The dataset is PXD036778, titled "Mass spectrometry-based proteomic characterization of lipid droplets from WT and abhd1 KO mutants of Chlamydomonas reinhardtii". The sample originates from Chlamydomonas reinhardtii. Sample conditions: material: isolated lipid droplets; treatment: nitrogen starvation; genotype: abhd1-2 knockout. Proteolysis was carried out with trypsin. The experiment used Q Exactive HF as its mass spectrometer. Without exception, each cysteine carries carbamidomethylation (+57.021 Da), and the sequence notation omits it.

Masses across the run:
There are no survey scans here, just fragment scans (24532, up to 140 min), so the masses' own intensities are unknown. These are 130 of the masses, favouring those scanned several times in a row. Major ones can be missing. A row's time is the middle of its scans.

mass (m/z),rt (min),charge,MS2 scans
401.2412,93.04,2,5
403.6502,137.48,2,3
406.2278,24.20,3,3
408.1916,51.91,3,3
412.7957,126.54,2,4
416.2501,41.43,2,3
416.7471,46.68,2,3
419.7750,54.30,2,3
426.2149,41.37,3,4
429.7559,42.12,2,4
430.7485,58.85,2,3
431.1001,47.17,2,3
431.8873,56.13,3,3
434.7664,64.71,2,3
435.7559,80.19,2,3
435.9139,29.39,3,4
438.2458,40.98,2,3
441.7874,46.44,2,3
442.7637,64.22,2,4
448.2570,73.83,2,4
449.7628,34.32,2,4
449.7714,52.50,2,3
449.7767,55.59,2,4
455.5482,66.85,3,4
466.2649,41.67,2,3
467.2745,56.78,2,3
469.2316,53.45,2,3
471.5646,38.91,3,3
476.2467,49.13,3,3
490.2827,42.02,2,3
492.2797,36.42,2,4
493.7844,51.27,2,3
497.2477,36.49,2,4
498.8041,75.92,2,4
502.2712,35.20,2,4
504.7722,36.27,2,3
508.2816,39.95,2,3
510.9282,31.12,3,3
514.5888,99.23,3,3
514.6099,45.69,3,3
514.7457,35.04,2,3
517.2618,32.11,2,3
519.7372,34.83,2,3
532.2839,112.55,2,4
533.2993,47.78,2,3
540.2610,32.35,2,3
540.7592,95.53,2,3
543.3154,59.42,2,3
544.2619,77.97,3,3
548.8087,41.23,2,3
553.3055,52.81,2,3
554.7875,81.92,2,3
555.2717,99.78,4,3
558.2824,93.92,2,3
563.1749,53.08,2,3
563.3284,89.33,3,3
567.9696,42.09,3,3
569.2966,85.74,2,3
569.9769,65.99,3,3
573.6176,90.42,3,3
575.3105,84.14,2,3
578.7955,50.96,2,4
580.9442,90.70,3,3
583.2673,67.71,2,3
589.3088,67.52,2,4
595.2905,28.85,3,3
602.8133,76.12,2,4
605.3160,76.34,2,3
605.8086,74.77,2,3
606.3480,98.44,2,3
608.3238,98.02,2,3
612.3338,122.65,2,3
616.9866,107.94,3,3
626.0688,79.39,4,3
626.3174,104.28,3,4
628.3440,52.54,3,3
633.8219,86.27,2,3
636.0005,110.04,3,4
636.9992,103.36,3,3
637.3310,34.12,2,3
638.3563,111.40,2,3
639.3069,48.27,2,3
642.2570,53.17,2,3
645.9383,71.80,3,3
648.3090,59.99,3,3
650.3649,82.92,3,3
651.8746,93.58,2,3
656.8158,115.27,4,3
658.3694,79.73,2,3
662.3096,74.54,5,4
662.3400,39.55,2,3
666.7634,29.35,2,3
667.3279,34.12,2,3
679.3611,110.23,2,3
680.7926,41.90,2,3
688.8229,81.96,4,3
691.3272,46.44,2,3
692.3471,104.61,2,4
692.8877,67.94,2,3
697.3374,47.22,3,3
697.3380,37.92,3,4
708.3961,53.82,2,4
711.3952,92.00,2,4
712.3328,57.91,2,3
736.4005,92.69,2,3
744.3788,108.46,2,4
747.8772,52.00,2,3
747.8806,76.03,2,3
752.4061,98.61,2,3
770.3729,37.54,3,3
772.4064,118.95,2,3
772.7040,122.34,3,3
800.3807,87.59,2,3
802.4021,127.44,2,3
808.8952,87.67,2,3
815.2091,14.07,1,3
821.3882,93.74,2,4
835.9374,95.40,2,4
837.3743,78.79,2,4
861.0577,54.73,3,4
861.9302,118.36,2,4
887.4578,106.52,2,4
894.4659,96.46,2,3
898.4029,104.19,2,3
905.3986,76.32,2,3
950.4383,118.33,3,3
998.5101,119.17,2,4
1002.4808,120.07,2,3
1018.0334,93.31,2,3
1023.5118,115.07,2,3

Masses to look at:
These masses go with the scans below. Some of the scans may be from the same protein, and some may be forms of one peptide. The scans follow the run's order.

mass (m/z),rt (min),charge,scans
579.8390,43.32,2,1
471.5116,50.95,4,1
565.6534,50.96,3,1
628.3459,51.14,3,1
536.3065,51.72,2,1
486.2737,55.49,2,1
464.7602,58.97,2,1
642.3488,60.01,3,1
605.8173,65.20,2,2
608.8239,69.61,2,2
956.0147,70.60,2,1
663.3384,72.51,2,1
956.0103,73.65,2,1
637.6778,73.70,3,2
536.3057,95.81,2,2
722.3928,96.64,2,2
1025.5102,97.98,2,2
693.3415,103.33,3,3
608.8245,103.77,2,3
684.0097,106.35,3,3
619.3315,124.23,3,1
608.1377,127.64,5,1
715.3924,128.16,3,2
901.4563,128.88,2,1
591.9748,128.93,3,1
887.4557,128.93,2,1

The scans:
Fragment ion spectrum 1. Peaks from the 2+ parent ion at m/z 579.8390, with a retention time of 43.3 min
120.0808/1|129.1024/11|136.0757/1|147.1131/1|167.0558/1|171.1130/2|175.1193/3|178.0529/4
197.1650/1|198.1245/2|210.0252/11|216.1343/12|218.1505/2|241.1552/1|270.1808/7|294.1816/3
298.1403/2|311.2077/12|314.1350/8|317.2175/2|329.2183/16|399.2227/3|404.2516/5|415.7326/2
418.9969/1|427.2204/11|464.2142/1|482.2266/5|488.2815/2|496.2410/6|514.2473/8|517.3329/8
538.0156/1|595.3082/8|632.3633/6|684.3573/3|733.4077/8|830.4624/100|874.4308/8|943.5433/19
Top candidate: SKLPTDLSVAK
Reliability: 99%
Fragment ions:
y1-18: 129.1024
y1: 147.1131
int. VA: 171.1130
b2-18: 198.1245
b2: 216.1343
y2: 218.1505
b3-18: 311.2077
int. PTD: 314.1350
y3: 317.2175
b3: 329.2183
y4: 404.2516
y8^2+: 415.7326
int. LPTD: 427.2204
int. PTDLS: 514.2473
y5: 517.3329
y6: 632.3633
y7: 733.4077
y8: 830.4624
y9: 943.5433

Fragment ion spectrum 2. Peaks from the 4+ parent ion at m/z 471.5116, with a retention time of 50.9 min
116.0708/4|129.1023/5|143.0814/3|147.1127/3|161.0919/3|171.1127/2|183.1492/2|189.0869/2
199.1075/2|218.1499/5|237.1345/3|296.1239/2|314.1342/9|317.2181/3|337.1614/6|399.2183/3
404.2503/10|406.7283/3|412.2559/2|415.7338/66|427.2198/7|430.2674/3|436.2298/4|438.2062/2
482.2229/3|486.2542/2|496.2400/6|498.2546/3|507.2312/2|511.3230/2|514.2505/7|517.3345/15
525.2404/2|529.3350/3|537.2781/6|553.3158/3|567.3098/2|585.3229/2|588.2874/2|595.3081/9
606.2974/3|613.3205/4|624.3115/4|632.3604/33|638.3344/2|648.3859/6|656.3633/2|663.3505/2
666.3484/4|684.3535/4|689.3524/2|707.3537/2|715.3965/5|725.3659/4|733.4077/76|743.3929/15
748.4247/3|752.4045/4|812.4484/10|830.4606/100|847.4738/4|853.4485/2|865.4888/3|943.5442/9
Against scan 1, the neutral mass is about 724.35 Da heavier. Recurring here: scan 1's y3, y4, y5, y6, y7, y8, y8^2+ and y9.
Top candidate: STAQHVTSKLPTDLSVAK
Reliability: 99%
Fragment ions:
y1-18: 129.1023
y1: 147.1127
a2: 161.0919
int. VA: 171.1127
b2: 189.0869
int. PT: 199.1075
y2: 218.1499
int. HV: 237.1345
int. PTD-18: 296.1239
int. PTD: 314.1342
y3: 317.2181
int. AQH: 337.1614
y4: 404.2503
y8-18^2+: 406.7283
y8^2+: 415.7338
int. LPTD: 427.2198
int. TSKL: 430.2674
int. AQHV: 436.2298
int. TAQH: 438.2062
b5-18: 507.2312
int. PTDLS: 514.2505
y5: 517.3345
b5: 525.2404
b6-18: 606.2974
int. PTDLSV: 613.3205
b6: 624.3115
y6: 632.3604
y7-18: 715.3965
y7: 733.4077
y14^2+: 748.4247
y15^2+: 812.4484
y8: 830.4606
y9: 943.5442

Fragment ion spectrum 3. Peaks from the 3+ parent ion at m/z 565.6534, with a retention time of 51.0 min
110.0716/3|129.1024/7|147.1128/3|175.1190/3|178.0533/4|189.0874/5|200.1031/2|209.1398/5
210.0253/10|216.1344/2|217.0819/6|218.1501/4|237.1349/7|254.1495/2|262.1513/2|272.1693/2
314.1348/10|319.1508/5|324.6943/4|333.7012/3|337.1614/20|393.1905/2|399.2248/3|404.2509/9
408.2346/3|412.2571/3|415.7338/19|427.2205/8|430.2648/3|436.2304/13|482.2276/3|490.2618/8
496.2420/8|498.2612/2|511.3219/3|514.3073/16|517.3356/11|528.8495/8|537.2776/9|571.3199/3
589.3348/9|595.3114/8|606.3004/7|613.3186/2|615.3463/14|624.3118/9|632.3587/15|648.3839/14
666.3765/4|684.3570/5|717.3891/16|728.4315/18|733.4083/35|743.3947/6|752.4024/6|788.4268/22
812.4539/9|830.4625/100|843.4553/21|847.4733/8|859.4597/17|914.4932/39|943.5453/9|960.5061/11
Against scan 2, the neutral mass is about 188.08 Da lighter. Recurring here: scan 2's y4, y5, y6, y7, y8, y8^2+, y9 and y15^2+. Shifted by that mass: that scan's b5 to 337.1614 (b3 here), b6 to 436.2304 (b4 here).
Top candidate: AQHVTSKLPTDLSVAK
Reliability: 99%
Fragment ions:
immonium H: 110.0716
y1-18: 129.1024
y1: 147.1128
int. TS: 189.0874
b2: 200.1031
int. HV-28: 209.1398
int. SK: 216.1344
int. TD: 217.0819
y2: 218.1501
int. HV: 237.1349
int. PTD: 314.1348
b3-18: 319.1508
b3: 337.1614
y4: 404.2509
a4: 408.2346
y8^2+: 415.7338
int. LPTD: 427.2205
int. TSKL: 430.2648
b4: 436.2304
y5: 517.3356
b5: 537.2776
b6-18: 606.3004
int. PTDLSV: 613.3186
b6: 624.3118
y6: 632.3587
y7: 733.4083
b7: 752.4024
y15^2+: 812.4539
y8: 830.4625
b8-18: 847.4733
y9: 943.5453

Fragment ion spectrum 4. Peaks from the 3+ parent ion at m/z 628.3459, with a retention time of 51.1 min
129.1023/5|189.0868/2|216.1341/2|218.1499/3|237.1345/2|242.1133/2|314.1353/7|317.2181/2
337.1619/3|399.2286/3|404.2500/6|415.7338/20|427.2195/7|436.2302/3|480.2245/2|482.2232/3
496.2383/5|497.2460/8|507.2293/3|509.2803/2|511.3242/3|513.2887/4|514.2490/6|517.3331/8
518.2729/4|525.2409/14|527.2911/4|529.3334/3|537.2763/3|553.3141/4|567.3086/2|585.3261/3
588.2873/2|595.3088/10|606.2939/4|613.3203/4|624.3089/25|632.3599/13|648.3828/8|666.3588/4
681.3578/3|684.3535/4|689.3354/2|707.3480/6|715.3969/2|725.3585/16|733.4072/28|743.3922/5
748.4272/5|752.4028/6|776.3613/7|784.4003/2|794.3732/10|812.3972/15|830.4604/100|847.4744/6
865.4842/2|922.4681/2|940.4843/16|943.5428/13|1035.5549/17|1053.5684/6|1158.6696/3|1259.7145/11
The same neutral mass as scan 2, at another charge and at about the same time. The peaks in common include that scan's y4, y5, y6, y7, y8, y8^2+, y9 and y14^2+.
Top candidate: STAQHVTSKLPTDLSVAK
Reliability: 99%
Fragment ions:
y1-18: 129.1023
b2: 189.0868
int. SK: 216.1341
y2: 218.1499
int. HV: 237.1345
b3-18: 242.1133
int. PTD: 314.1353
y3: 317.2181
int. AQH: 337.1619
y4: 404.2500
y8^2+: 415.7338
int. LPTD: 427.2195
int. AQHV: 436.2302
a5: 497.2460
b5-18: 507.2293
int. PTDLS: 514.2490
y5: 517.3331
b5: 525.2409
b10^2+: 527.2911
b6-18: 606.2939
int. PTDLSV: 613.3203
b6: 624.3089
y6: 632.3599
b7-18: 707.3480
y7-18: 715.3969
b7: 725.3585
y7: 733.4072
y14^2+: 748.4272
b8-18: 794.3732
y8: 830.4604
b9-18: 922.4681
b9: 940.4843
y9: 943.5428
b10-18: 1035.5549
b10: 1053.5684
y11: 1158.6696
y12: 1259.7145

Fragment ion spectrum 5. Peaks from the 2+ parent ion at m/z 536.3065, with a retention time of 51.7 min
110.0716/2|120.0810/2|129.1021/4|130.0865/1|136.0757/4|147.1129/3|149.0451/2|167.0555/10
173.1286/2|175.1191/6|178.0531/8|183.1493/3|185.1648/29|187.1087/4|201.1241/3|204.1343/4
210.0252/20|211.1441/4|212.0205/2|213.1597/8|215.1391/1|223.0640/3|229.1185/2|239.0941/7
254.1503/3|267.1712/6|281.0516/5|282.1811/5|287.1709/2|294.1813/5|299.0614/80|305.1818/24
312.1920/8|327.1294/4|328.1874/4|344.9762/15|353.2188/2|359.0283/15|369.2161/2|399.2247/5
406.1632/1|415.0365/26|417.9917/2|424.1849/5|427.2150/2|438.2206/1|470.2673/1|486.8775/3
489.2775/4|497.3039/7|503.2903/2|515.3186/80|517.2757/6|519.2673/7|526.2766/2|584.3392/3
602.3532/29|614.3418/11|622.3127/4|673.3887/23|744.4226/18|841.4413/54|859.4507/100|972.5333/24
Top candidate: VLS(fo)AASPLTGK
Reliability: 90%
Fragment ions:
y1-18: 129.1021
y1-17: 130.0865
y1: 147.1129
int. PL-28: 183.1493
a2: 185.1648
y2-17: 187.1087
int. LS(fo)-28: 201.1241
y2: 204.1343
int. PL: 211.1441
b2: 213.1597
int. LT: 215.1391
int. LS(fo): 229.1185
y3-18: 287.1709
int. PLT-18: 294.1813
y3: 305.1818
int. PLT: 312.1920
b3: 328.1874
int. ASPL: 369.2161
b4: 399.2247
y5-18: 497.3039
y5: 515.3186
y6-18: 584.3392
y6: 602.3532
y7: 673.3887
y8: 744.4226
y9-18: 841.4413
y9: 859.4507
y10: 972.5333

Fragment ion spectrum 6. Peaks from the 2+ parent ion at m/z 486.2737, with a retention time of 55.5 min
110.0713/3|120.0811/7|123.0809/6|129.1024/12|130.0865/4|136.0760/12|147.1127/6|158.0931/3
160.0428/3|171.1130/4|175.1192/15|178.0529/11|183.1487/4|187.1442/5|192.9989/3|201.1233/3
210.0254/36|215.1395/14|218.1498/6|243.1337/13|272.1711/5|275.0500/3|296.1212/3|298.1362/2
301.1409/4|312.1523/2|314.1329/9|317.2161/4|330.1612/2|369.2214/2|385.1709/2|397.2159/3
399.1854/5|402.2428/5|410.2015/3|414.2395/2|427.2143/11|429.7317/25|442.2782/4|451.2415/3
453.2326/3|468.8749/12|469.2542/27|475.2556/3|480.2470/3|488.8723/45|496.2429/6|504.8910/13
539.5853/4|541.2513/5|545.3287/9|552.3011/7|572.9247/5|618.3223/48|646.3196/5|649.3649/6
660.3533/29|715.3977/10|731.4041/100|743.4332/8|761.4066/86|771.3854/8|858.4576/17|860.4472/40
Relative to scan 1, this peptide measures about 187.13 Da lighter. The peaks in common include that scan's y1, y2 and y3.
Top candidate: LPTDLS(fo)VAK
Reliability: 90%
Fragment ions:
y1-18: 129.1024
y1-17: 130.0865
y1: 147.1127
a2: 183.1487
y2-17: 201.1233
y2: 218.1498
int. PTD-18: 296.1212
int. PTD: 314.1329
y3: 317.2161
y4-18: 414.2395
b4: 427.2143
y8^2+: 429.7317
y5: 545.3287
y6: 660.3533
y7: 761.4066
y8: 858.4576

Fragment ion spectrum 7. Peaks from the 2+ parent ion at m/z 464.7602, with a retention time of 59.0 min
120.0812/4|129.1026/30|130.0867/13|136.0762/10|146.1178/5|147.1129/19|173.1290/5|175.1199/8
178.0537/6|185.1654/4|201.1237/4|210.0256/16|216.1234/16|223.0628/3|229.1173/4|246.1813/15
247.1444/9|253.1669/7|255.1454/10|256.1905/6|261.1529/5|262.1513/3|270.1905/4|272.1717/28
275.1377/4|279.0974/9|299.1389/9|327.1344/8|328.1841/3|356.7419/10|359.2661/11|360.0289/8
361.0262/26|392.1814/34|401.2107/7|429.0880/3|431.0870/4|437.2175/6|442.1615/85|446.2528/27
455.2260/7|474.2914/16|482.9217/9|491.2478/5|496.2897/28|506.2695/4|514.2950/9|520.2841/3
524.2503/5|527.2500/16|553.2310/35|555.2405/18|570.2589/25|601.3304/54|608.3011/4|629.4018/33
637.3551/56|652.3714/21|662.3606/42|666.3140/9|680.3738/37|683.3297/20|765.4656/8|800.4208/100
Top candidate: KYYDLVK
Reliability: 99%
Fragment ions:
y1-18: 129.1026
y1-17: 130.0867
immonium Y: 136.0762
y1: 147.1129
y2: 246.1813
b2-17: 275.1377
int. DLV: 328.1841
y3: 359.2661
int. YDL: 392.1814
b3-18: 437.2175
int. YYD: 442.1615
b3: 455.2260
y4: 474.2914
int. YDLV: 491.2478
b4-17: 553.2310
b4: 570.2589
y5: 637.3551
b5-17: 666.3140
y6: 800.4208

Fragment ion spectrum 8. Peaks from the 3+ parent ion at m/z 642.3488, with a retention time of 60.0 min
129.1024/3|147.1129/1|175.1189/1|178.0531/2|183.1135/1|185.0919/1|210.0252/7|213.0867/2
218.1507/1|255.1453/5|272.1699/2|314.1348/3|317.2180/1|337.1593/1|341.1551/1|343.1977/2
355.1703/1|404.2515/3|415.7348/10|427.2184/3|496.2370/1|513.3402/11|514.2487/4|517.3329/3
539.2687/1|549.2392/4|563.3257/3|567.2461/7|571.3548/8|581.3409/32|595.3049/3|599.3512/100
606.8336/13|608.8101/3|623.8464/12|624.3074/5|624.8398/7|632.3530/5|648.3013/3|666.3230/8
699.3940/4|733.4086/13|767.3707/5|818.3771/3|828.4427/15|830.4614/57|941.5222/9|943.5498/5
Against scan 2, the neutral mass is about 42.01 Da heavier. The peaks in common include scan 2's y3, y4, y5, y6, y7, y8, y8^2+ and y9. Shifted by that mass: that scan's b5 to 567.2461, b6 to 666.3230.
Top candidate: (ac)-STAQHVTSKLPTDLSVAK
Reliability: 90%
Fragment ions:
y1-18: 129.1024
y1: 147.1129
b2-18: 213.0867
y2: 218.1507
int. PTD: 314.1348
y3: 317.2180
int. AQH: 337.1593
y4: 404.2515
y8^2+: 415.7348
int. LPTD: 427.2184
int. PTDLS: 514.2487
y5: 517.3329
b5-18: 549.2392
b5: 567.2461
y6: 632.3530
b6-18: 648.3013
b6: 666.3230
y7: 733.4086
b7: 767.3707
y8: 830.4614
y9: 943.5498

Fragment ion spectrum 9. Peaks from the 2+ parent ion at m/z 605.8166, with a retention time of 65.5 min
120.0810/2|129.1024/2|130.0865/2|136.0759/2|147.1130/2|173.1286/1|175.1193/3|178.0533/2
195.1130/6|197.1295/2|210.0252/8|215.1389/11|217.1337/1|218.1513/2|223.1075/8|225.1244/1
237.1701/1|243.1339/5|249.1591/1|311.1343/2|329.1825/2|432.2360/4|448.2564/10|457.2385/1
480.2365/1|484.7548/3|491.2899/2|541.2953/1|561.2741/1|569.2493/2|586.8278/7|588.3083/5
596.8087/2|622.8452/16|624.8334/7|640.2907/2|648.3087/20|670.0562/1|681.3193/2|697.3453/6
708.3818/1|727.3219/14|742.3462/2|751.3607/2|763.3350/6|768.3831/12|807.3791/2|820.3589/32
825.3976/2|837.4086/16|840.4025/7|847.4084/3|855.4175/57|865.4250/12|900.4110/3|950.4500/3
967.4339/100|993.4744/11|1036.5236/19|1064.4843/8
Top candidate: ELLSASLEQAK + a sodium ion in place of a proton (+21.982 Da) (site open)
Reliability: 90%
Fragment ions:
y1-18: 129.1024
y1-17: 130.0865
y1: 147.1130
a2: 215.1389
y2: 218.1513
b2-18: 225.1244
b2: 243.1339
y3-17: 329.1825
y9^2+: 484.7548
y10^2+: 541.2953
prec-18^2+: 596.8087
y6: 697.3453
y7-17: 751.3607
y7: 768.3831
y8-18: 837.4086
b8-18: 847.4084
y8: 855.4175
b8: 865.4250
b9: 993.4744

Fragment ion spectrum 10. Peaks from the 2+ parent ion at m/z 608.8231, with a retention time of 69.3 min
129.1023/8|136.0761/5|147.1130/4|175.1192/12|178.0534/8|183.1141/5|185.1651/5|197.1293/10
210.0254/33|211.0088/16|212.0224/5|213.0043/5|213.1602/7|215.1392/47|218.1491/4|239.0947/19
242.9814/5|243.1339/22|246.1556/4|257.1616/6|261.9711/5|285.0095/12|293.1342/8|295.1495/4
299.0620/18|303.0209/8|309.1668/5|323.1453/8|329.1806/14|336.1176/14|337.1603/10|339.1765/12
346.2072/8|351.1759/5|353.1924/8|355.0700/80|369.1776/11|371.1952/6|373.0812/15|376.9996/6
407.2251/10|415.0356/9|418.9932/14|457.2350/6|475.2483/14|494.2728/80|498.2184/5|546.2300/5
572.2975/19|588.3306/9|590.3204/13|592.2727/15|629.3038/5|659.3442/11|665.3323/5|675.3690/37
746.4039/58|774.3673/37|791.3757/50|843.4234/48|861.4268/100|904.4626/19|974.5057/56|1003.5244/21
Against scan 9, this peptide measures about 6.01 Da heavier. Shared peaks include scan 9's b2, y1 and y2. Shifted by that mass: scan 9's y8 to 861.4268.
Top candidate: ELLS(fo)ASLEQAK
Reliability: 90%
Fragment ions:
y1-18: 129.1023
y1: 147.1130
a2: 215.1392
y2: 218.1491
b2: 243.1339
y3-17: 329.1806
y3: 346.2072
y4-18: 457.2350
y4: 475.2483
y5: 588.3306
b6: 629.3038
y6: 675.3690
y7: 746.4039
y8-18: 843.4234
y8: 861.4268
y9: 974.5057

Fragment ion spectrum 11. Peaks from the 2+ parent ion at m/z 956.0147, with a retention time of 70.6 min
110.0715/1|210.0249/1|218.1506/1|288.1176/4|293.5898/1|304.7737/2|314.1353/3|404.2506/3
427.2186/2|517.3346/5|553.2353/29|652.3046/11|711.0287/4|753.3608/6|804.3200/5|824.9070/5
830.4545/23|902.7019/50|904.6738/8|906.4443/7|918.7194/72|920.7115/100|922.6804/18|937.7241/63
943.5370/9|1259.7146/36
Top candidate: S(fo)TAQHVTSKLPTDLSVAK
Reliability: 35%
Not ruled out: (fo)-STAQHVTSKLPTDLSVAK, probability 35%; ST(fo)AQHVTSKLPTDLSVAK, probability 10%; something unlisted, probability 20%
Positional isomers that this scan does not fully resolve.
Fragment ions under the best match:
immonium H: 110.0715
y2: 218.1506
b3: 288.1176
int. PTD: 314.1353
y4: 404.2506
int. LPTD: 427.2186
y5: 517.3346
b5: 553.2353
b6: 652.3046
b7: 753.3608
y8: 830.4545
y9: 943.5370
y12: 1259.7146

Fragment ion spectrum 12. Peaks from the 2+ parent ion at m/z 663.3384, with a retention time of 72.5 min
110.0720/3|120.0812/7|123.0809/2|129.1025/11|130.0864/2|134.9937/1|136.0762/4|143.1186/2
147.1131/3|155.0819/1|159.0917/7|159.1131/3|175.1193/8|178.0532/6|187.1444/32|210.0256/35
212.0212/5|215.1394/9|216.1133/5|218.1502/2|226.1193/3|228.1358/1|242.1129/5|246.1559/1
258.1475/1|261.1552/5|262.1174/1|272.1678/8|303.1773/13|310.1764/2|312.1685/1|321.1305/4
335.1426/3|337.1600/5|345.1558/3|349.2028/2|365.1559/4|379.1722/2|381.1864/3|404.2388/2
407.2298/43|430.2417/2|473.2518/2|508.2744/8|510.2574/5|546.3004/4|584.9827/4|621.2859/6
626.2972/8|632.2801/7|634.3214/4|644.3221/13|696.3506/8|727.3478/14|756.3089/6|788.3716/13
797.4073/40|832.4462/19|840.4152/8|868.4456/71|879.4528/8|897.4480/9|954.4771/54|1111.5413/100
Top candidate: TLGWATSTTPYK
Reliability: 99%
Fragment ions:
y1-18: 129.1025
y1-17: 130.0864
immonium Y: 136.0762
y1: 147.1131
immonium W: 159.0917
a2: 187.1444
b2: 215.1394
y2: 310.1764
y3: 407.2298
y4: 508.2744
y6: 696.3506
y7: 797.4073
y8: 868.4456
y10: 1111.5413

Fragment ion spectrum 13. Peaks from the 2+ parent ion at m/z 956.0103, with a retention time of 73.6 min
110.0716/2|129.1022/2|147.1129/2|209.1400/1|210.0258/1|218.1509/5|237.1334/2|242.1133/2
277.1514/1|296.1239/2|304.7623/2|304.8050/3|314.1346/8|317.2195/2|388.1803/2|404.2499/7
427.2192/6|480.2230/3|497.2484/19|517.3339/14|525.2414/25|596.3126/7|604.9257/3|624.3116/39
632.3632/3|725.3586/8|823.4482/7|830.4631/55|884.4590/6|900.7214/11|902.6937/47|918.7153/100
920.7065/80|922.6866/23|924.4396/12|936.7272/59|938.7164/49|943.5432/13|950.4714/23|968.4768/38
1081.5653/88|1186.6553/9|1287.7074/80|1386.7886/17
Compared with scan 2, the neutral mass is about 27.99 Da heavier. The peaks in common include that scan's y1, y2, y3, y4, y5, y6, y8 and y9.
Top candidate: STAQHVTSK(fo)LPTDLSVAK
Reliability: 60%
Not ruled out: STAQHVTS(fo)KLPTDLSVAK, probability 25%
Positional isomers that this scan does not fully resolve.
Fragment ions under the best match:
immonium H: 110.0716
y1-18: 129.1022
y1: 147.1129
int. HV-28: 209.1400
y2: 218.1509
int. HV: 237.1334
b3-18: 242.1133
int. PTD-18: 296.1239
int. PTD: 314.1346
y3: 317.2195
b4: 388.1803
y4: 404.2499
int. LPTD: 427.2192
a5: 497.2484
y5: 517.3339
b5: 525.2414
a6: 596.3126
b6: 624.3116
y6: 632.3632
b7: 725.3586
y8: 830.4631
y9: 943.5432
b9-18: 950.4714
b9: 968.4768
b10: 1081.5653
y11: 1186.6553
y12: 1287.7074
y13: 1386.7886

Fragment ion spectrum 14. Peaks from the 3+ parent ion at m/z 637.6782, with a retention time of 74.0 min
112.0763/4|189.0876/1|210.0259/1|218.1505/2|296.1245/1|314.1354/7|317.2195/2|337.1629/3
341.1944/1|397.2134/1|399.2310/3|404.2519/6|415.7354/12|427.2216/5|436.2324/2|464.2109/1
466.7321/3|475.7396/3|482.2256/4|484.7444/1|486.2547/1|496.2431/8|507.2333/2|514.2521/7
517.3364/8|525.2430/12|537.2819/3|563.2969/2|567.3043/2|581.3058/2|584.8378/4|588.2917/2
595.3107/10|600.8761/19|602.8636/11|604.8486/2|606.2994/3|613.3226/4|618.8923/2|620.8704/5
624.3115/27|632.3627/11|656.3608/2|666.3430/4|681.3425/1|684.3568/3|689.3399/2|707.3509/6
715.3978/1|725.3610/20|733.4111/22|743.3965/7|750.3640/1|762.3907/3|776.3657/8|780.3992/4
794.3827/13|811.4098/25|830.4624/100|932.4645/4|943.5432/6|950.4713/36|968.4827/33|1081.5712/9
Top candidate: no peptide assigned

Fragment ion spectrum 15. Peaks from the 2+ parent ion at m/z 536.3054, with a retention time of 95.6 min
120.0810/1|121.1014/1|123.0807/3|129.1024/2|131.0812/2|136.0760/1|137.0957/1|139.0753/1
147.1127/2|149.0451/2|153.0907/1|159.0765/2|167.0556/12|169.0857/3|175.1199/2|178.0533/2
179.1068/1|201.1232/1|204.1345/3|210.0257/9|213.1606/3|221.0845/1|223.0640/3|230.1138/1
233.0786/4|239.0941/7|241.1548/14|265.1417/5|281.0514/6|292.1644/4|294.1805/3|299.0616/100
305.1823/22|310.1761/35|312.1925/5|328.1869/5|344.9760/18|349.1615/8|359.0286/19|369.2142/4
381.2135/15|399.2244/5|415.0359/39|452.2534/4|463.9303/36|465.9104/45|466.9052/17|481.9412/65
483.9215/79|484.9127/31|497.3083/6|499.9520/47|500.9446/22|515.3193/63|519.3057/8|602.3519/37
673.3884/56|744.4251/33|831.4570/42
Same precursor as scan 5, but 44 min later. A modification may sit on another residue here, which would move the fragments between the two sites. Recurring here: scan 5's b4, y1, y2, y3, y5, y6, y7 and y8.
Top candidate: (fo)-VLSAASPLTGK
Reliability: 85%
Not ruled out: something unlisted, probability 15%
Fragment ions:
y1-18: 129.1024
y1: 147.1127
y2: 204.1345
a2: 213.1606
int. SAA: 230.1138
b2: 241.1548
int. PLT-18: 294.1805
y3: 305.1823
b3-18: 310.1761
int. PLT: 312.1925
b3: 328.1869
int. ASPL: 369.2142
b4-18: 381.2135
b4: 399.2244
b5-18: 452.2534
y5-18: 497.3083
y5: 515.3193
y6: 602.3519
y7: 673.3884
y8: 744.4251
y9: 831.4570

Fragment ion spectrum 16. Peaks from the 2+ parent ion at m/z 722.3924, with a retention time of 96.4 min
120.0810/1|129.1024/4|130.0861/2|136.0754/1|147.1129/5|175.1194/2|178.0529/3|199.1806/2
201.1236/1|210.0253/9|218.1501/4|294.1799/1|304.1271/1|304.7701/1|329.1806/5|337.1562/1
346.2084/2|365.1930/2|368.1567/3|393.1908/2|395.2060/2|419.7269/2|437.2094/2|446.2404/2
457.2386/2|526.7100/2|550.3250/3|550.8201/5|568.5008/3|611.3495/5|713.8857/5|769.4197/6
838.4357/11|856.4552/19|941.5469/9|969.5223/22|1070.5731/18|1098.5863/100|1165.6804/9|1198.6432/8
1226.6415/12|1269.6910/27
Against scan 10, the neutral mass is about 227.14 Da heavier. Shared peaks include scan 10's y1, y2 and y3. Shifted by that mass: that scan's b6 to 856.4552 (b8 here).
Top candidate: (fo)-ARELLSASLEQAK
Reliability: 80%
Not ruled out: something unlisted, probability 20%
Fragment ions:
y1-18: 129.1024
y1-17: 130.0861
y1: 147.1129
y2-17: 201.1236
y2: 218.1501
y3-17: 329.1806
y3: 346.2084
y7-17^2+: 365.1930
b3-17: 368.1567
b8-18^2+: 419.7269
y4-18: 457.2386
b5: 611.3495
prec-17^2+: 713.8857
b7: 769.4197
b8-18: 838.4357
b8: 856.4552
a9: 941.5469
b9: 969.5223
b10: 1098.5863
a11: 1198.6432
b11: 1226.6415

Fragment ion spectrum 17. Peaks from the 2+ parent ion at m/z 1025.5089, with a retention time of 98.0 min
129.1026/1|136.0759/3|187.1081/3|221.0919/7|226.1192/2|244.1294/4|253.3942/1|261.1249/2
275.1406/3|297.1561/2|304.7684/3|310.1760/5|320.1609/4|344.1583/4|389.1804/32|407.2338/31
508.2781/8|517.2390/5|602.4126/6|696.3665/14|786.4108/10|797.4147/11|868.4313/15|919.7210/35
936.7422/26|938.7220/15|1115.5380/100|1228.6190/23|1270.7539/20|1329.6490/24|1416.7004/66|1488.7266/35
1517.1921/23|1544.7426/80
Compared with scan 12, the neutral mass is about 724.34 Da heavier. Shared peaks include that scan's y2, y3, y4, y6, y7 and y8.
Top candidate: YGVSVGASTLGW(kyn)ATSTTPYK
Reliability: 90%
Fragment ions:
y1-18: 129.1026
immonium Y: 136.0759
int. VS: 187.1081
b2: 221.0919
int. GVS-18: 226.1192
int. GVS: 244.1294
int. PY: 261.1249
y2: 310.1760
b3: 320.1609
b4-18: 389.1804
y3: 407.2338
y4: 508.2781
y6: 696.3665
y7: 797.4147
y8: 868.4313
y10: 1115.5380
y11: 1228.6190
y12: 1329.6490
y13: 1416.7004
y15: 1544.7426

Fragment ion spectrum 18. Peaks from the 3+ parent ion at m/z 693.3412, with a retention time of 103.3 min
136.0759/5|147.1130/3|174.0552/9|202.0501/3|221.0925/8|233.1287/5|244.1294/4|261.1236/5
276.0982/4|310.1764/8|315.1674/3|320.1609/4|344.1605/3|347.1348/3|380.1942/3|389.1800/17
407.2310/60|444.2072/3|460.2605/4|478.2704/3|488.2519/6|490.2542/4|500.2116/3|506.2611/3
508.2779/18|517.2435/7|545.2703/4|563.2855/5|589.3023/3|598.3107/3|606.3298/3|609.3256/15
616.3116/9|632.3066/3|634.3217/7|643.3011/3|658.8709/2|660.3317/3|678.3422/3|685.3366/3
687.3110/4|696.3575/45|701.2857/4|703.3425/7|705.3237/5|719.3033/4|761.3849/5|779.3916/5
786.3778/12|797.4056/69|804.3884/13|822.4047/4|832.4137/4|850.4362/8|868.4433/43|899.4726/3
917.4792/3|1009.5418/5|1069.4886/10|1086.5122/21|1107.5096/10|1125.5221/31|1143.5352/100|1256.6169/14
Against scan 17, this peptide measures about 28.00 Da heavier. Recurring here: scan 17's b2, b3, y2, y3, y4, y6, y7 and y8. Shifted by that mass: scan 17's y10 to 1143.5352, y11 to 1256.6169.
Top candidate: YGVSVGASTLGW(diox)ATSTTPYK
Reliability: 90%
Fragment ions:
immonium Y: 136.0759
y1: 147.1130
b2: 221.0925
int. PY-28: 233.1287
int. GVS: 244.1294
int. PY: 261.1236
int. GW(diox): 276.0982
y2: 310.1764
int. SVGA: 315.1674
b3: 320.1609
int. GW(diox)A: 347.1348
b4-18: 389.1800
y3: 407.2310
a5: 478.2704
b5-18: 488.2519
b5: 506.2611
y4: 508.2779
b6-18: 545.2703
b6: 563.2855
a7: 606.3298
y5: 609.3256
b7-18: 616.3116
b7: 634.3217
y6-18: 678.3422
y6: 696.3575
b8-18: 703.3425
y7-18: 779.3916
y7: 797.4056
b9-18: 804.3884
b9: 822.4047
y8-18: 850.4362
y8: 868.4433
b10-18: 917.4792
y9-17: 1069.4886
y9: 1086.5122
y10-18: 1125.5221
y10: 1143.5352
y11: 1256.6169

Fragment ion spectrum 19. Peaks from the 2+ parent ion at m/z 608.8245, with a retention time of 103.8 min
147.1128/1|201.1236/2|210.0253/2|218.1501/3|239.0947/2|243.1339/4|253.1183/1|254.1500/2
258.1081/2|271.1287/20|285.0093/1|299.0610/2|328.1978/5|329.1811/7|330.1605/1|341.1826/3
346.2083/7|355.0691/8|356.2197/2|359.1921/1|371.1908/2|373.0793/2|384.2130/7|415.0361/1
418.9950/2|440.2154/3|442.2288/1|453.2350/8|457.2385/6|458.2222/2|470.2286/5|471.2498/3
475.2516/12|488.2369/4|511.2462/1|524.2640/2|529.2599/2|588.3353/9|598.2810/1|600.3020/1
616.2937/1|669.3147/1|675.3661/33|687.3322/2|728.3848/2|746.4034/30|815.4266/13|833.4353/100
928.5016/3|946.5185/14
The same precursor as scan 10, but 34 min later. A modification may sit on another residue here, which would move the fragments between the two sites. The peaks in common include scan 10's y1, y2, y3, y4, y5, y6 and y7.
Top candidate: (fo)-ELLSASLEQAK
Reliability: 90%
Fragment ions:
y1: 147.1128
y2-17: 201.1236
y2: 218.1501
a2: 243.1339
b2-18: 253.1183
int. EQ: 258.1081
b2: 271.1287
y3-18: 328.1978
y3-17: 329.1811
y3: 346.2083
a3: 356.2197
int. LSAS: 359.1921
int. LEQ: 371.1908
b3: 384.2130
int. LEQA: 442.2288
b4-18: 453.2350
y4-18: 457.2385
y4-17: 458.2222
b4: 471.2498
y4: 475.2516
y5: 588.3353
y6: 675.3661
y7: 746.4034
y8-18: 815.4266
y8: 833.4353
y9-18: 928.5016
y9: 946.5185

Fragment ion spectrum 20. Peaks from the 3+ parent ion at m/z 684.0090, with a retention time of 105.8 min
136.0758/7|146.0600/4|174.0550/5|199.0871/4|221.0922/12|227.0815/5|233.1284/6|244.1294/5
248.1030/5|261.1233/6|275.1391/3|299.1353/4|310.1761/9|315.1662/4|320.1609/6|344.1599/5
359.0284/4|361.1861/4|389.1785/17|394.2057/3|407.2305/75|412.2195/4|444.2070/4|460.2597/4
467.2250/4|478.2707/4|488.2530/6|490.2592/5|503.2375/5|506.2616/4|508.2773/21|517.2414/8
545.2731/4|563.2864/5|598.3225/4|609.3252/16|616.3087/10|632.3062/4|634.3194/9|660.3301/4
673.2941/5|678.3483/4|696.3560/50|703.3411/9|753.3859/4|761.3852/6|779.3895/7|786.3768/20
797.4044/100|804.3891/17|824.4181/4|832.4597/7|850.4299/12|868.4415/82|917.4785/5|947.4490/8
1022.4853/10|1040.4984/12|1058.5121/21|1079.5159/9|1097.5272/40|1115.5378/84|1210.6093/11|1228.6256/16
The same neutral mass as scan 17, at another charge, but 8 min later. The peaks in common include that scan's y2, y3, y4, y6, y7, y8, y10 and y11.
Top candidate: YGVSVGASTLGW(kyn)ATSTTPYK
Reliability: 90%
Fragment ions:
immonium Y: 136.0758
b2: 221.0922
int. PY-28: 233.1284
int. GVS: 244.1294
int. GW(kyn): 248.1030
int. PY: 261.1233
y2: 310.1761
int. SVGA: 315.1662
b3: 320.1609
int. LGW(kyn): 361.1861
b4-18: 389.1785
y3: 407.2305
b5-18: 488.2530
b5: 506.2616
y4: 508.2773
b6-18: 545.2731
b6: 563.2864
y5: 609.3252
b7-18: 616.3087
b7: 634.3194
y6-18: 678.3483
y6: 696.3560
b8-18: 703.3411
y7-18: 779.3895
y7: 797.4044
b9-18: 804.3891
y8-18: 850.4299
y8: 868.4415
b10-18: 917.4785
y9-18: 1040.4984
y9: 1058.5121
y10-18: 1097.5272
y10: 1115.5378
y11-18: 1210.6093
y11: 1228.6256

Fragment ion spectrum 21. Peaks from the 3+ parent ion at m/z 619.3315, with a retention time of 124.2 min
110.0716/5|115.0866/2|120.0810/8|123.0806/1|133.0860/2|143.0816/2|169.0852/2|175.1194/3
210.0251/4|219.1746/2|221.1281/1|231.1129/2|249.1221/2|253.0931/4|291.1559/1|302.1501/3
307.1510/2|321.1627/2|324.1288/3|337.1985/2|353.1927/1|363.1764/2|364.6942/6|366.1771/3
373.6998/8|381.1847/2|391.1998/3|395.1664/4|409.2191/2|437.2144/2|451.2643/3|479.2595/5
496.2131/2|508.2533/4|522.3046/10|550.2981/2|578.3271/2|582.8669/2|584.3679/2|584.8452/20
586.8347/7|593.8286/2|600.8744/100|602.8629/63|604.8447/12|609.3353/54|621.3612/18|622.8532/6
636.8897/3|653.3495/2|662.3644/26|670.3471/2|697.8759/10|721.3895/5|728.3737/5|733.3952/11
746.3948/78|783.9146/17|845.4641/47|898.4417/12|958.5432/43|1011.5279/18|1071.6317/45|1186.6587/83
Top candidate: AAFTAAHDLLVHSALYR
Reliability: 99%
Fragment ions:
immonium H: 110.0716
a2: 115.0866
immonium F: 120.0810
b2: 143.0816
y1: 175.1194
int. FT-28: 221.1281
int. FT-18: 231.1129
int. FT: 249.1221
int. HD: 253.0931
int. AHD: 324.1288
y6-18^2+: 364.6942
int. HDL: 366.1771
y6^2+: 373.6998
b4: 391.1998
int. AAHD: 395.1664
int. HSAL: 409.2191
int. AHDL: 437.2144
y3: 451.2643
int. HDLL: 479.2595
y4: 522.3046
y10^2+: 593.8286
y5: 609.3353
y11-18^2+: 653.3495
y11^2+: 662.3644
y12^2+: 697.8759
y6-18: 728.3737
y13^2+: 733.3952
y6: 746.3948
y14^2+: 783.9146
y7: 845.4641
b9: 898.4417
y8: 958.5432
b10: 1011.5279
y9: 1071.6317
y10: 1186.6587

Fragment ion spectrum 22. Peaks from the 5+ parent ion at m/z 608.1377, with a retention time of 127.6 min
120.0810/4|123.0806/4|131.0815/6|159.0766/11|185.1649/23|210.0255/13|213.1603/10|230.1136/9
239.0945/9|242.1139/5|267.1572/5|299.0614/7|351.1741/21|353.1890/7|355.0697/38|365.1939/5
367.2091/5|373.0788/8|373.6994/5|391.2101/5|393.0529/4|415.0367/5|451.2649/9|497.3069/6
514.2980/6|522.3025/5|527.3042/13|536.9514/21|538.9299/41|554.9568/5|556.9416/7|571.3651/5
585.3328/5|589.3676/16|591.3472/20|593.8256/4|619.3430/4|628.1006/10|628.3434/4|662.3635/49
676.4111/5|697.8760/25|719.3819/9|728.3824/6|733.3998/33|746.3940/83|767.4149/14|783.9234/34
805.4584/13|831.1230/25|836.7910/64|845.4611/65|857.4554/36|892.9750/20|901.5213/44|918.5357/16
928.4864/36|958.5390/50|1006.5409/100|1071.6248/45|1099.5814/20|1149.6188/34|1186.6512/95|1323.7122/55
Relative to scan 21, this peptide measures about 1180.68 Da heavier. Shared peaks include scan 21's y8, y9, y10, y10^2+, y11^2+, y12^2+, y13^2+ and y14^2+.
Top candidate: VLSAASPLTGKGVAAFTAAHDLLVHSALYR
Reliability: 99%
Fragment ions:
immonium F: 120.0810
int. SA-28: 131.0815
int. SA: 159.0766
a2: 185.1649
b2: 213.1603
int. SAA: 230.1136
y6-17^2+: 365.1939
y6^2+: 373.6994
y3: 451.2649
int. PLTGK: 497.3069
y4: 522.3025
y9-18^2+: 527.3042
b13^2+: 591.3472
y10^2+: 593.8256
y17^3+: 619.3430
y11^2+: 662.3635
y12^2+: 697.8760
y6-18: 728.3824
y13^2+: 733.3998
y6: 746.3940
y14^2+: 783.9234
y24^3+: 836.7910
y7: 845.4611
y15^2+: 857.4554
y16^2+: 892.9750
y17^2+: 928.4864
y8: 958.5390
y19^2+: 1006.5409
y9: 1071.6248
y22^2+: 1149.6188
y10: 1186.6512
y11: 1323.7122

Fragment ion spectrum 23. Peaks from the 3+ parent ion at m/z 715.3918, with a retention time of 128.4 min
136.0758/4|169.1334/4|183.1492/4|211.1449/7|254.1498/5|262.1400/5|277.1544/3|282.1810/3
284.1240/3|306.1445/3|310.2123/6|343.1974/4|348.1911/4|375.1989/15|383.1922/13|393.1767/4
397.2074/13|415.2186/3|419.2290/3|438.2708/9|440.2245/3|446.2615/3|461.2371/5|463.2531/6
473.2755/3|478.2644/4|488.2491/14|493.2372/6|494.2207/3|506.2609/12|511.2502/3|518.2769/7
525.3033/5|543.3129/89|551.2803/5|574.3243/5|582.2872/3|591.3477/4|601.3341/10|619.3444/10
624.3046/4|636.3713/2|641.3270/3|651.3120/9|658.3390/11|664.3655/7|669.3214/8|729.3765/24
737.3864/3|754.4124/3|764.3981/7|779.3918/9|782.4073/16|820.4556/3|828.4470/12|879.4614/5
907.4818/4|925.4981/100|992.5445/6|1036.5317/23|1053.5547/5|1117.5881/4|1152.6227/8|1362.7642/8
Top candidate: LSAAYLYPLVQPVADPALDK
Reliability: 99%
Fragment ions:
immonium Y: 136.0758
int. PL-28: 183.1492
int. PL: 211.1449
b3-18: 254.1498
y2: 262.1400
int. YL: 277.1544
int. PAL: 282.1810
int. ADP: 284.1240
int. AAY: 306.1445
int. PLV: 310.2123
b4: 343.1974
int. AYL: 348.1911
int. PVAD: 383.1922
int. SAAY: 393.1767
int. DPAL: 397.2074
int. AAYL: 419.2290
int. PLVQ: 438.2708
y4: 446.2615
y9^2+: 463.2531
int. YPLV: 473.2755
a5: 478.2644
b5-18: 488.2491
b5: 506.2609
y10-18^2+: 518.2769
y5-18: 525.3033
y5: 543.3129
int. PVADPA: 551.2803
a6: 591.3477
b6-18: 601.3341
b6: 619.3444
y6: 658.3390
y7: 729.3765
y14-18^2+: 754.4124
b7-18: 764.3981
b7: 782.4073
y8: 828.4470
b8: 879.4614
y9-18: 907.4818
y9: 925.4981
b9: 992.5445
y10-17: 1036.5317
y10: 1053.5547
y11: 1152.6227
y13: 1362.7642

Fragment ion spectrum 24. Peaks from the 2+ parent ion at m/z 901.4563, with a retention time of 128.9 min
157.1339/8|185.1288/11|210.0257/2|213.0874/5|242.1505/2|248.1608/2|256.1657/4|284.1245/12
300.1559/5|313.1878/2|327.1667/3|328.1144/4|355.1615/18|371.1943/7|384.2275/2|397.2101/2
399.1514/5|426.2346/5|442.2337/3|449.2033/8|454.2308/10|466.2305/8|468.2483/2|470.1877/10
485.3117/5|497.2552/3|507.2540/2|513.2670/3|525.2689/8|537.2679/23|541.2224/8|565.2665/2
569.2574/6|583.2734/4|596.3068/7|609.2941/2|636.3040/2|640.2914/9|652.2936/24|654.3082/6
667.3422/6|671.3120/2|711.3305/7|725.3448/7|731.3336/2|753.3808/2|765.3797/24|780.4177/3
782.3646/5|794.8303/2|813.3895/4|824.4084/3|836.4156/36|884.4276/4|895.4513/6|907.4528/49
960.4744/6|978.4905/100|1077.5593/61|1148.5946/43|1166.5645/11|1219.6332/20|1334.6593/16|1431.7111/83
Top candidate: ALADPDAAVAAALDAW(diox)TK
Reliability: 90%
Fragment ions:
a2: 157.1339
b2: 185.1288
int. DP: 213.0874
int. AAV: 242.1505
y2: 248.1608
b3: 256.1657
int. ADP: 284.1245
int. LAD: 300.1559
int. AAVA: 313.1878
int. DPD: 328.1144
int. PDAA: 355.1615
b4: 371.1943
int. LADP: 397.2101
int. ADPD: 399.1514
y3-17: 449.2033
int. PDAAV: 454.2308
y3: 466.2305
b5: 468.2483
int. PDAAVA: 525.2689
y4: 537.2679
b6-18: 565.2665
b6: 583.2734
b7-18: 636.3040
y5: 652.2936
b7: 654.3082
b8: 725.3448
y6: 765.3797
b9: 824.4084
y7: 836.4156
b10: 895.4513
y8: 907.4528
y9-18: 960.4744
y9: 978.4905
y10: 1077.5593
y11: 1148.5946
y12: 1219.6332
y13: 1334.6593
y14: 1431.7111

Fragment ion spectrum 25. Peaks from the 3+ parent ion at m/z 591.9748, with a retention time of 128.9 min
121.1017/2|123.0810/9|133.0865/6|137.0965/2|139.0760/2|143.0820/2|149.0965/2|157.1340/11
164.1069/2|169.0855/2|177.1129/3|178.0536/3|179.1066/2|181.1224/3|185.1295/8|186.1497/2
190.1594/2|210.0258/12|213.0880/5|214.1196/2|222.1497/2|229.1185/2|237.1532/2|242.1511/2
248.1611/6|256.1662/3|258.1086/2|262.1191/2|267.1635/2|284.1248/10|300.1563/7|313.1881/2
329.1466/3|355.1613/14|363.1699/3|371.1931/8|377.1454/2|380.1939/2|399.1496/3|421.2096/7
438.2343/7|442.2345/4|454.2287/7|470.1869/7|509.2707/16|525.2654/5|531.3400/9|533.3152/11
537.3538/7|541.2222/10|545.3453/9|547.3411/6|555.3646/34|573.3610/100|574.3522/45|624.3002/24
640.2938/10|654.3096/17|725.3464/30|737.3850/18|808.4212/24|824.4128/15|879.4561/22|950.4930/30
Compared with scan 24, the neutral mass is about 28.00 Da lighter. Recurring here: scan 24's b2, b3, b4, b7, b8, b9 and y2. Shifted by that mass: that scan's y3 to 438.2343, y4 to 509.2707, y5 to 624.3002, y6 to 737.3850, y7 to 808.4212.
Top candidate: ALADPDAAVAAALDAW(kyn)TK
Reliability: 90%
Fragment ions:
a2: 157.1340
b2: 185.1295
int. AAA: 214.1196
int. AAV: 242.1511
y2: 248.1611
b3: 256.1662
int. DAA: 258.1086
int. ADP: 284.1248
int. LAD: 300.1563
int. AAVA: 313.1881
int. PDAA: 355.1613
b4: 371.1931
int. DAW(kyn): 377.1454
int. ADPD: 399.1496
y3-17: 421.2096
y3: 438.2343
int. PDAAV: 454.2287
y4: 509.2707
int. PDAAVA: 525.2654
y5: 624.3002
b7: 654.3096
b8: 725.3464
y6: 737.3850
y7: 808.4212
b9: 824.4128
y8: 879.4561
y9: 950.4930

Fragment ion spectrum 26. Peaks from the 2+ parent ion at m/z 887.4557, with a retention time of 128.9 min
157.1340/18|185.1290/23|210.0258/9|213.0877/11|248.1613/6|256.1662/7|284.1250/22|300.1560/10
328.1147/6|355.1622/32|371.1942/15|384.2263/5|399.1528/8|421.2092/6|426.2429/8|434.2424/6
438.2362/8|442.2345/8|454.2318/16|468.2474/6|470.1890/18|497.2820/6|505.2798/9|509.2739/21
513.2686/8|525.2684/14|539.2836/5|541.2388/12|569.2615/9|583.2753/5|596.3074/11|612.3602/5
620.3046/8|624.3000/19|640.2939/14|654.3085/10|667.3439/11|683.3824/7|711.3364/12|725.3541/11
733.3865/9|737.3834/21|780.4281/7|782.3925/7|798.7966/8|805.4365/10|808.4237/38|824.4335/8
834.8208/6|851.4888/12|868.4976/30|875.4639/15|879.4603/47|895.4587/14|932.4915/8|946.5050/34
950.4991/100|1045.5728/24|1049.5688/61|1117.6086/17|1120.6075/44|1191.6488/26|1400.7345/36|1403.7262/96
Same neutral mass as scan 25, in a different charge state and at about the same time. Recurring here: scan 25's y2, y3, y4, y5, y6, y7, y8 and y9.
Top candidate: ALADPDAAVAAALDAW(kyn)TK
Reliability: 90%
Fragment ions:
a2: 157.1340
b2: 185.1290
int. DP: 213.0877
y2: 248.1613
b3: 256.1662
int. ADP: 284.1250
int. LAD: 300.1560
int. DPD: 328.1147
int. PDAA: 355.1622
b4: 371.1942
int. ADPD: 399.1528
y3-17: 421.2092
y3: 438.2362
int. PDAAV: 454.2318
b5: 468.2474
y4: 509.2739
int. PDAAVA: 525.2684
b6: 583.2753
y5: 624.3000
b7: 654.3085
b8: 725.3541
y6: 737.3834
y7: 808.4237
y8: 879.4603
b10: 895.4587
y9-18: 932.4915
y9: 950.4991
y10: 1049.5688
y11: 1120.6075
y12: 1191.6488
y14: 1403.7262

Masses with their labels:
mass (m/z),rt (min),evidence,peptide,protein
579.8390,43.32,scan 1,SKLPTDLSVAK,Uncharacterized protein (A0A2K3DF70)
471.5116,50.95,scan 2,STAQHVTSKLPTDLSVAK,Uncharacterized protein (A0A2K3DF70)
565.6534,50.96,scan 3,AQHVTSKLPTDLSVAK,Uncharacterized protein (A0A2K3DF70)
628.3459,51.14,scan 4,STAQHVTSKLPTDLSVAK,Uncharacterized protein (A0A2K3DF70)
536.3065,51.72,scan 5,VLS(fo)AASPLTGK,Uncharacterized protein (A0A2K3DF70)
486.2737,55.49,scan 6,LPTDLS(fo)VAK,Uncharacterized protein (A0A2K3DF70)
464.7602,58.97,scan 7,KYYDLVK,Uncharacterized protein (A0A2K3DF70)
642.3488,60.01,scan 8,(ac)-STAQHVTSKLPTDLSVAK,Uncharacterized protein (A0A2K3DF70)
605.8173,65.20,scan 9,"ELLSASLEQAK and a sodium ion in place of a proton (+21.982 Da), position not fixed by the fragments",Uncharacterized protein (A0A2K3DF70)
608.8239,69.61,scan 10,ELLS(fo)ASLEQAK,Uncharacterized protein (A0A2K3DF70)
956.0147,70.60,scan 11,S(fo)TAQHVTSKLPTDLSVAK (site uncertain),Uncharacterized protein (A0A2K3DF70)
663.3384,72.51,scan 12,TLGWATSTTPYK,Uncharacterized protein (A0A2K3DF70)
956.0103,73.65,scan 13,STAQHVTSK(fo)LPTDLSVAK (site uncertain),Uncharacterized protein (A0A2K3DF70)
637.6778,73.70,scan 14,not assigned,-
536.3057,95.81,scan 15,(fo)-VLSAASPLTGK,Uncharacterized protein (A0A2K3DF70)
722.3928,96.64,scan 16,(fo)-ARELLSASLEQAK (uncertain),"Uncharacterized protein (A0A2K3DF70), if the peptide is right"
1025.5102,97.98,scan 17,YGVSVGASTLGW(kyn)ATSTTPYK,Uncharacterized protein (A0A2K3DF70)
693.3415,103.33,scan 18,YGVSVGASTLGW(diox)ATSTTPYK,Uncharacterized protein (A0A2K3DF70)
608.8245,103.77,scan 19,(fo)-ELLSASLEQAK,Uncharacterized protein (A0A2K3DF70)
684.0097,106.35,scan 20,YGVSVGASTLGW(kyn)ATSTTPYK,Uncharacterized protein (A0A2K3DF70)
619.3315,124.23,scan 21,AAFTAAHDLLVHSALYR,Uncharacterized protein (A0A2K3DF70)
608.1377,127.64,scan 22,VLSAASPLTGKGVAAFTAAHDLLVHSALYR,Uncharacterized protein (A0A2K3DF70)
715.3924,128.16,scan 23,LSAAYLYPLVQPVADPALDK,Uncharacterized protein (A0A2K3DF70)
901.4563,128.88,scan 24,ALADPDAAVAAALDAW(diox)TK,Uncharacterized protein (A0A2K3DF70)
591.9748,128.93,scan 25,ALADPDAAVAAALDAW(kyn)TK,Uncharacterized protein (A0A2K3DF70)
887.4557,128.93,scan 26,ALADPDAAVAAALDAW(kyn)TK,Uncharacterized protein (A0A2K3DF70)

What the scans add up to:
- Scans 1, 2, 3, 4, 5, 6, 7, 8, 9, 10, 11, 12, 13, 15, 17, 18, 19, 20, 21, 22, 23, 24, 25 and 26: 13 peptides of Uncharacterized protein (CHLRE_09g405500v5, A0A2K3DF70). These scans cover residues 112-136, 139-167 and 177-246 of its 255 residues. Scan 16 may belong here too.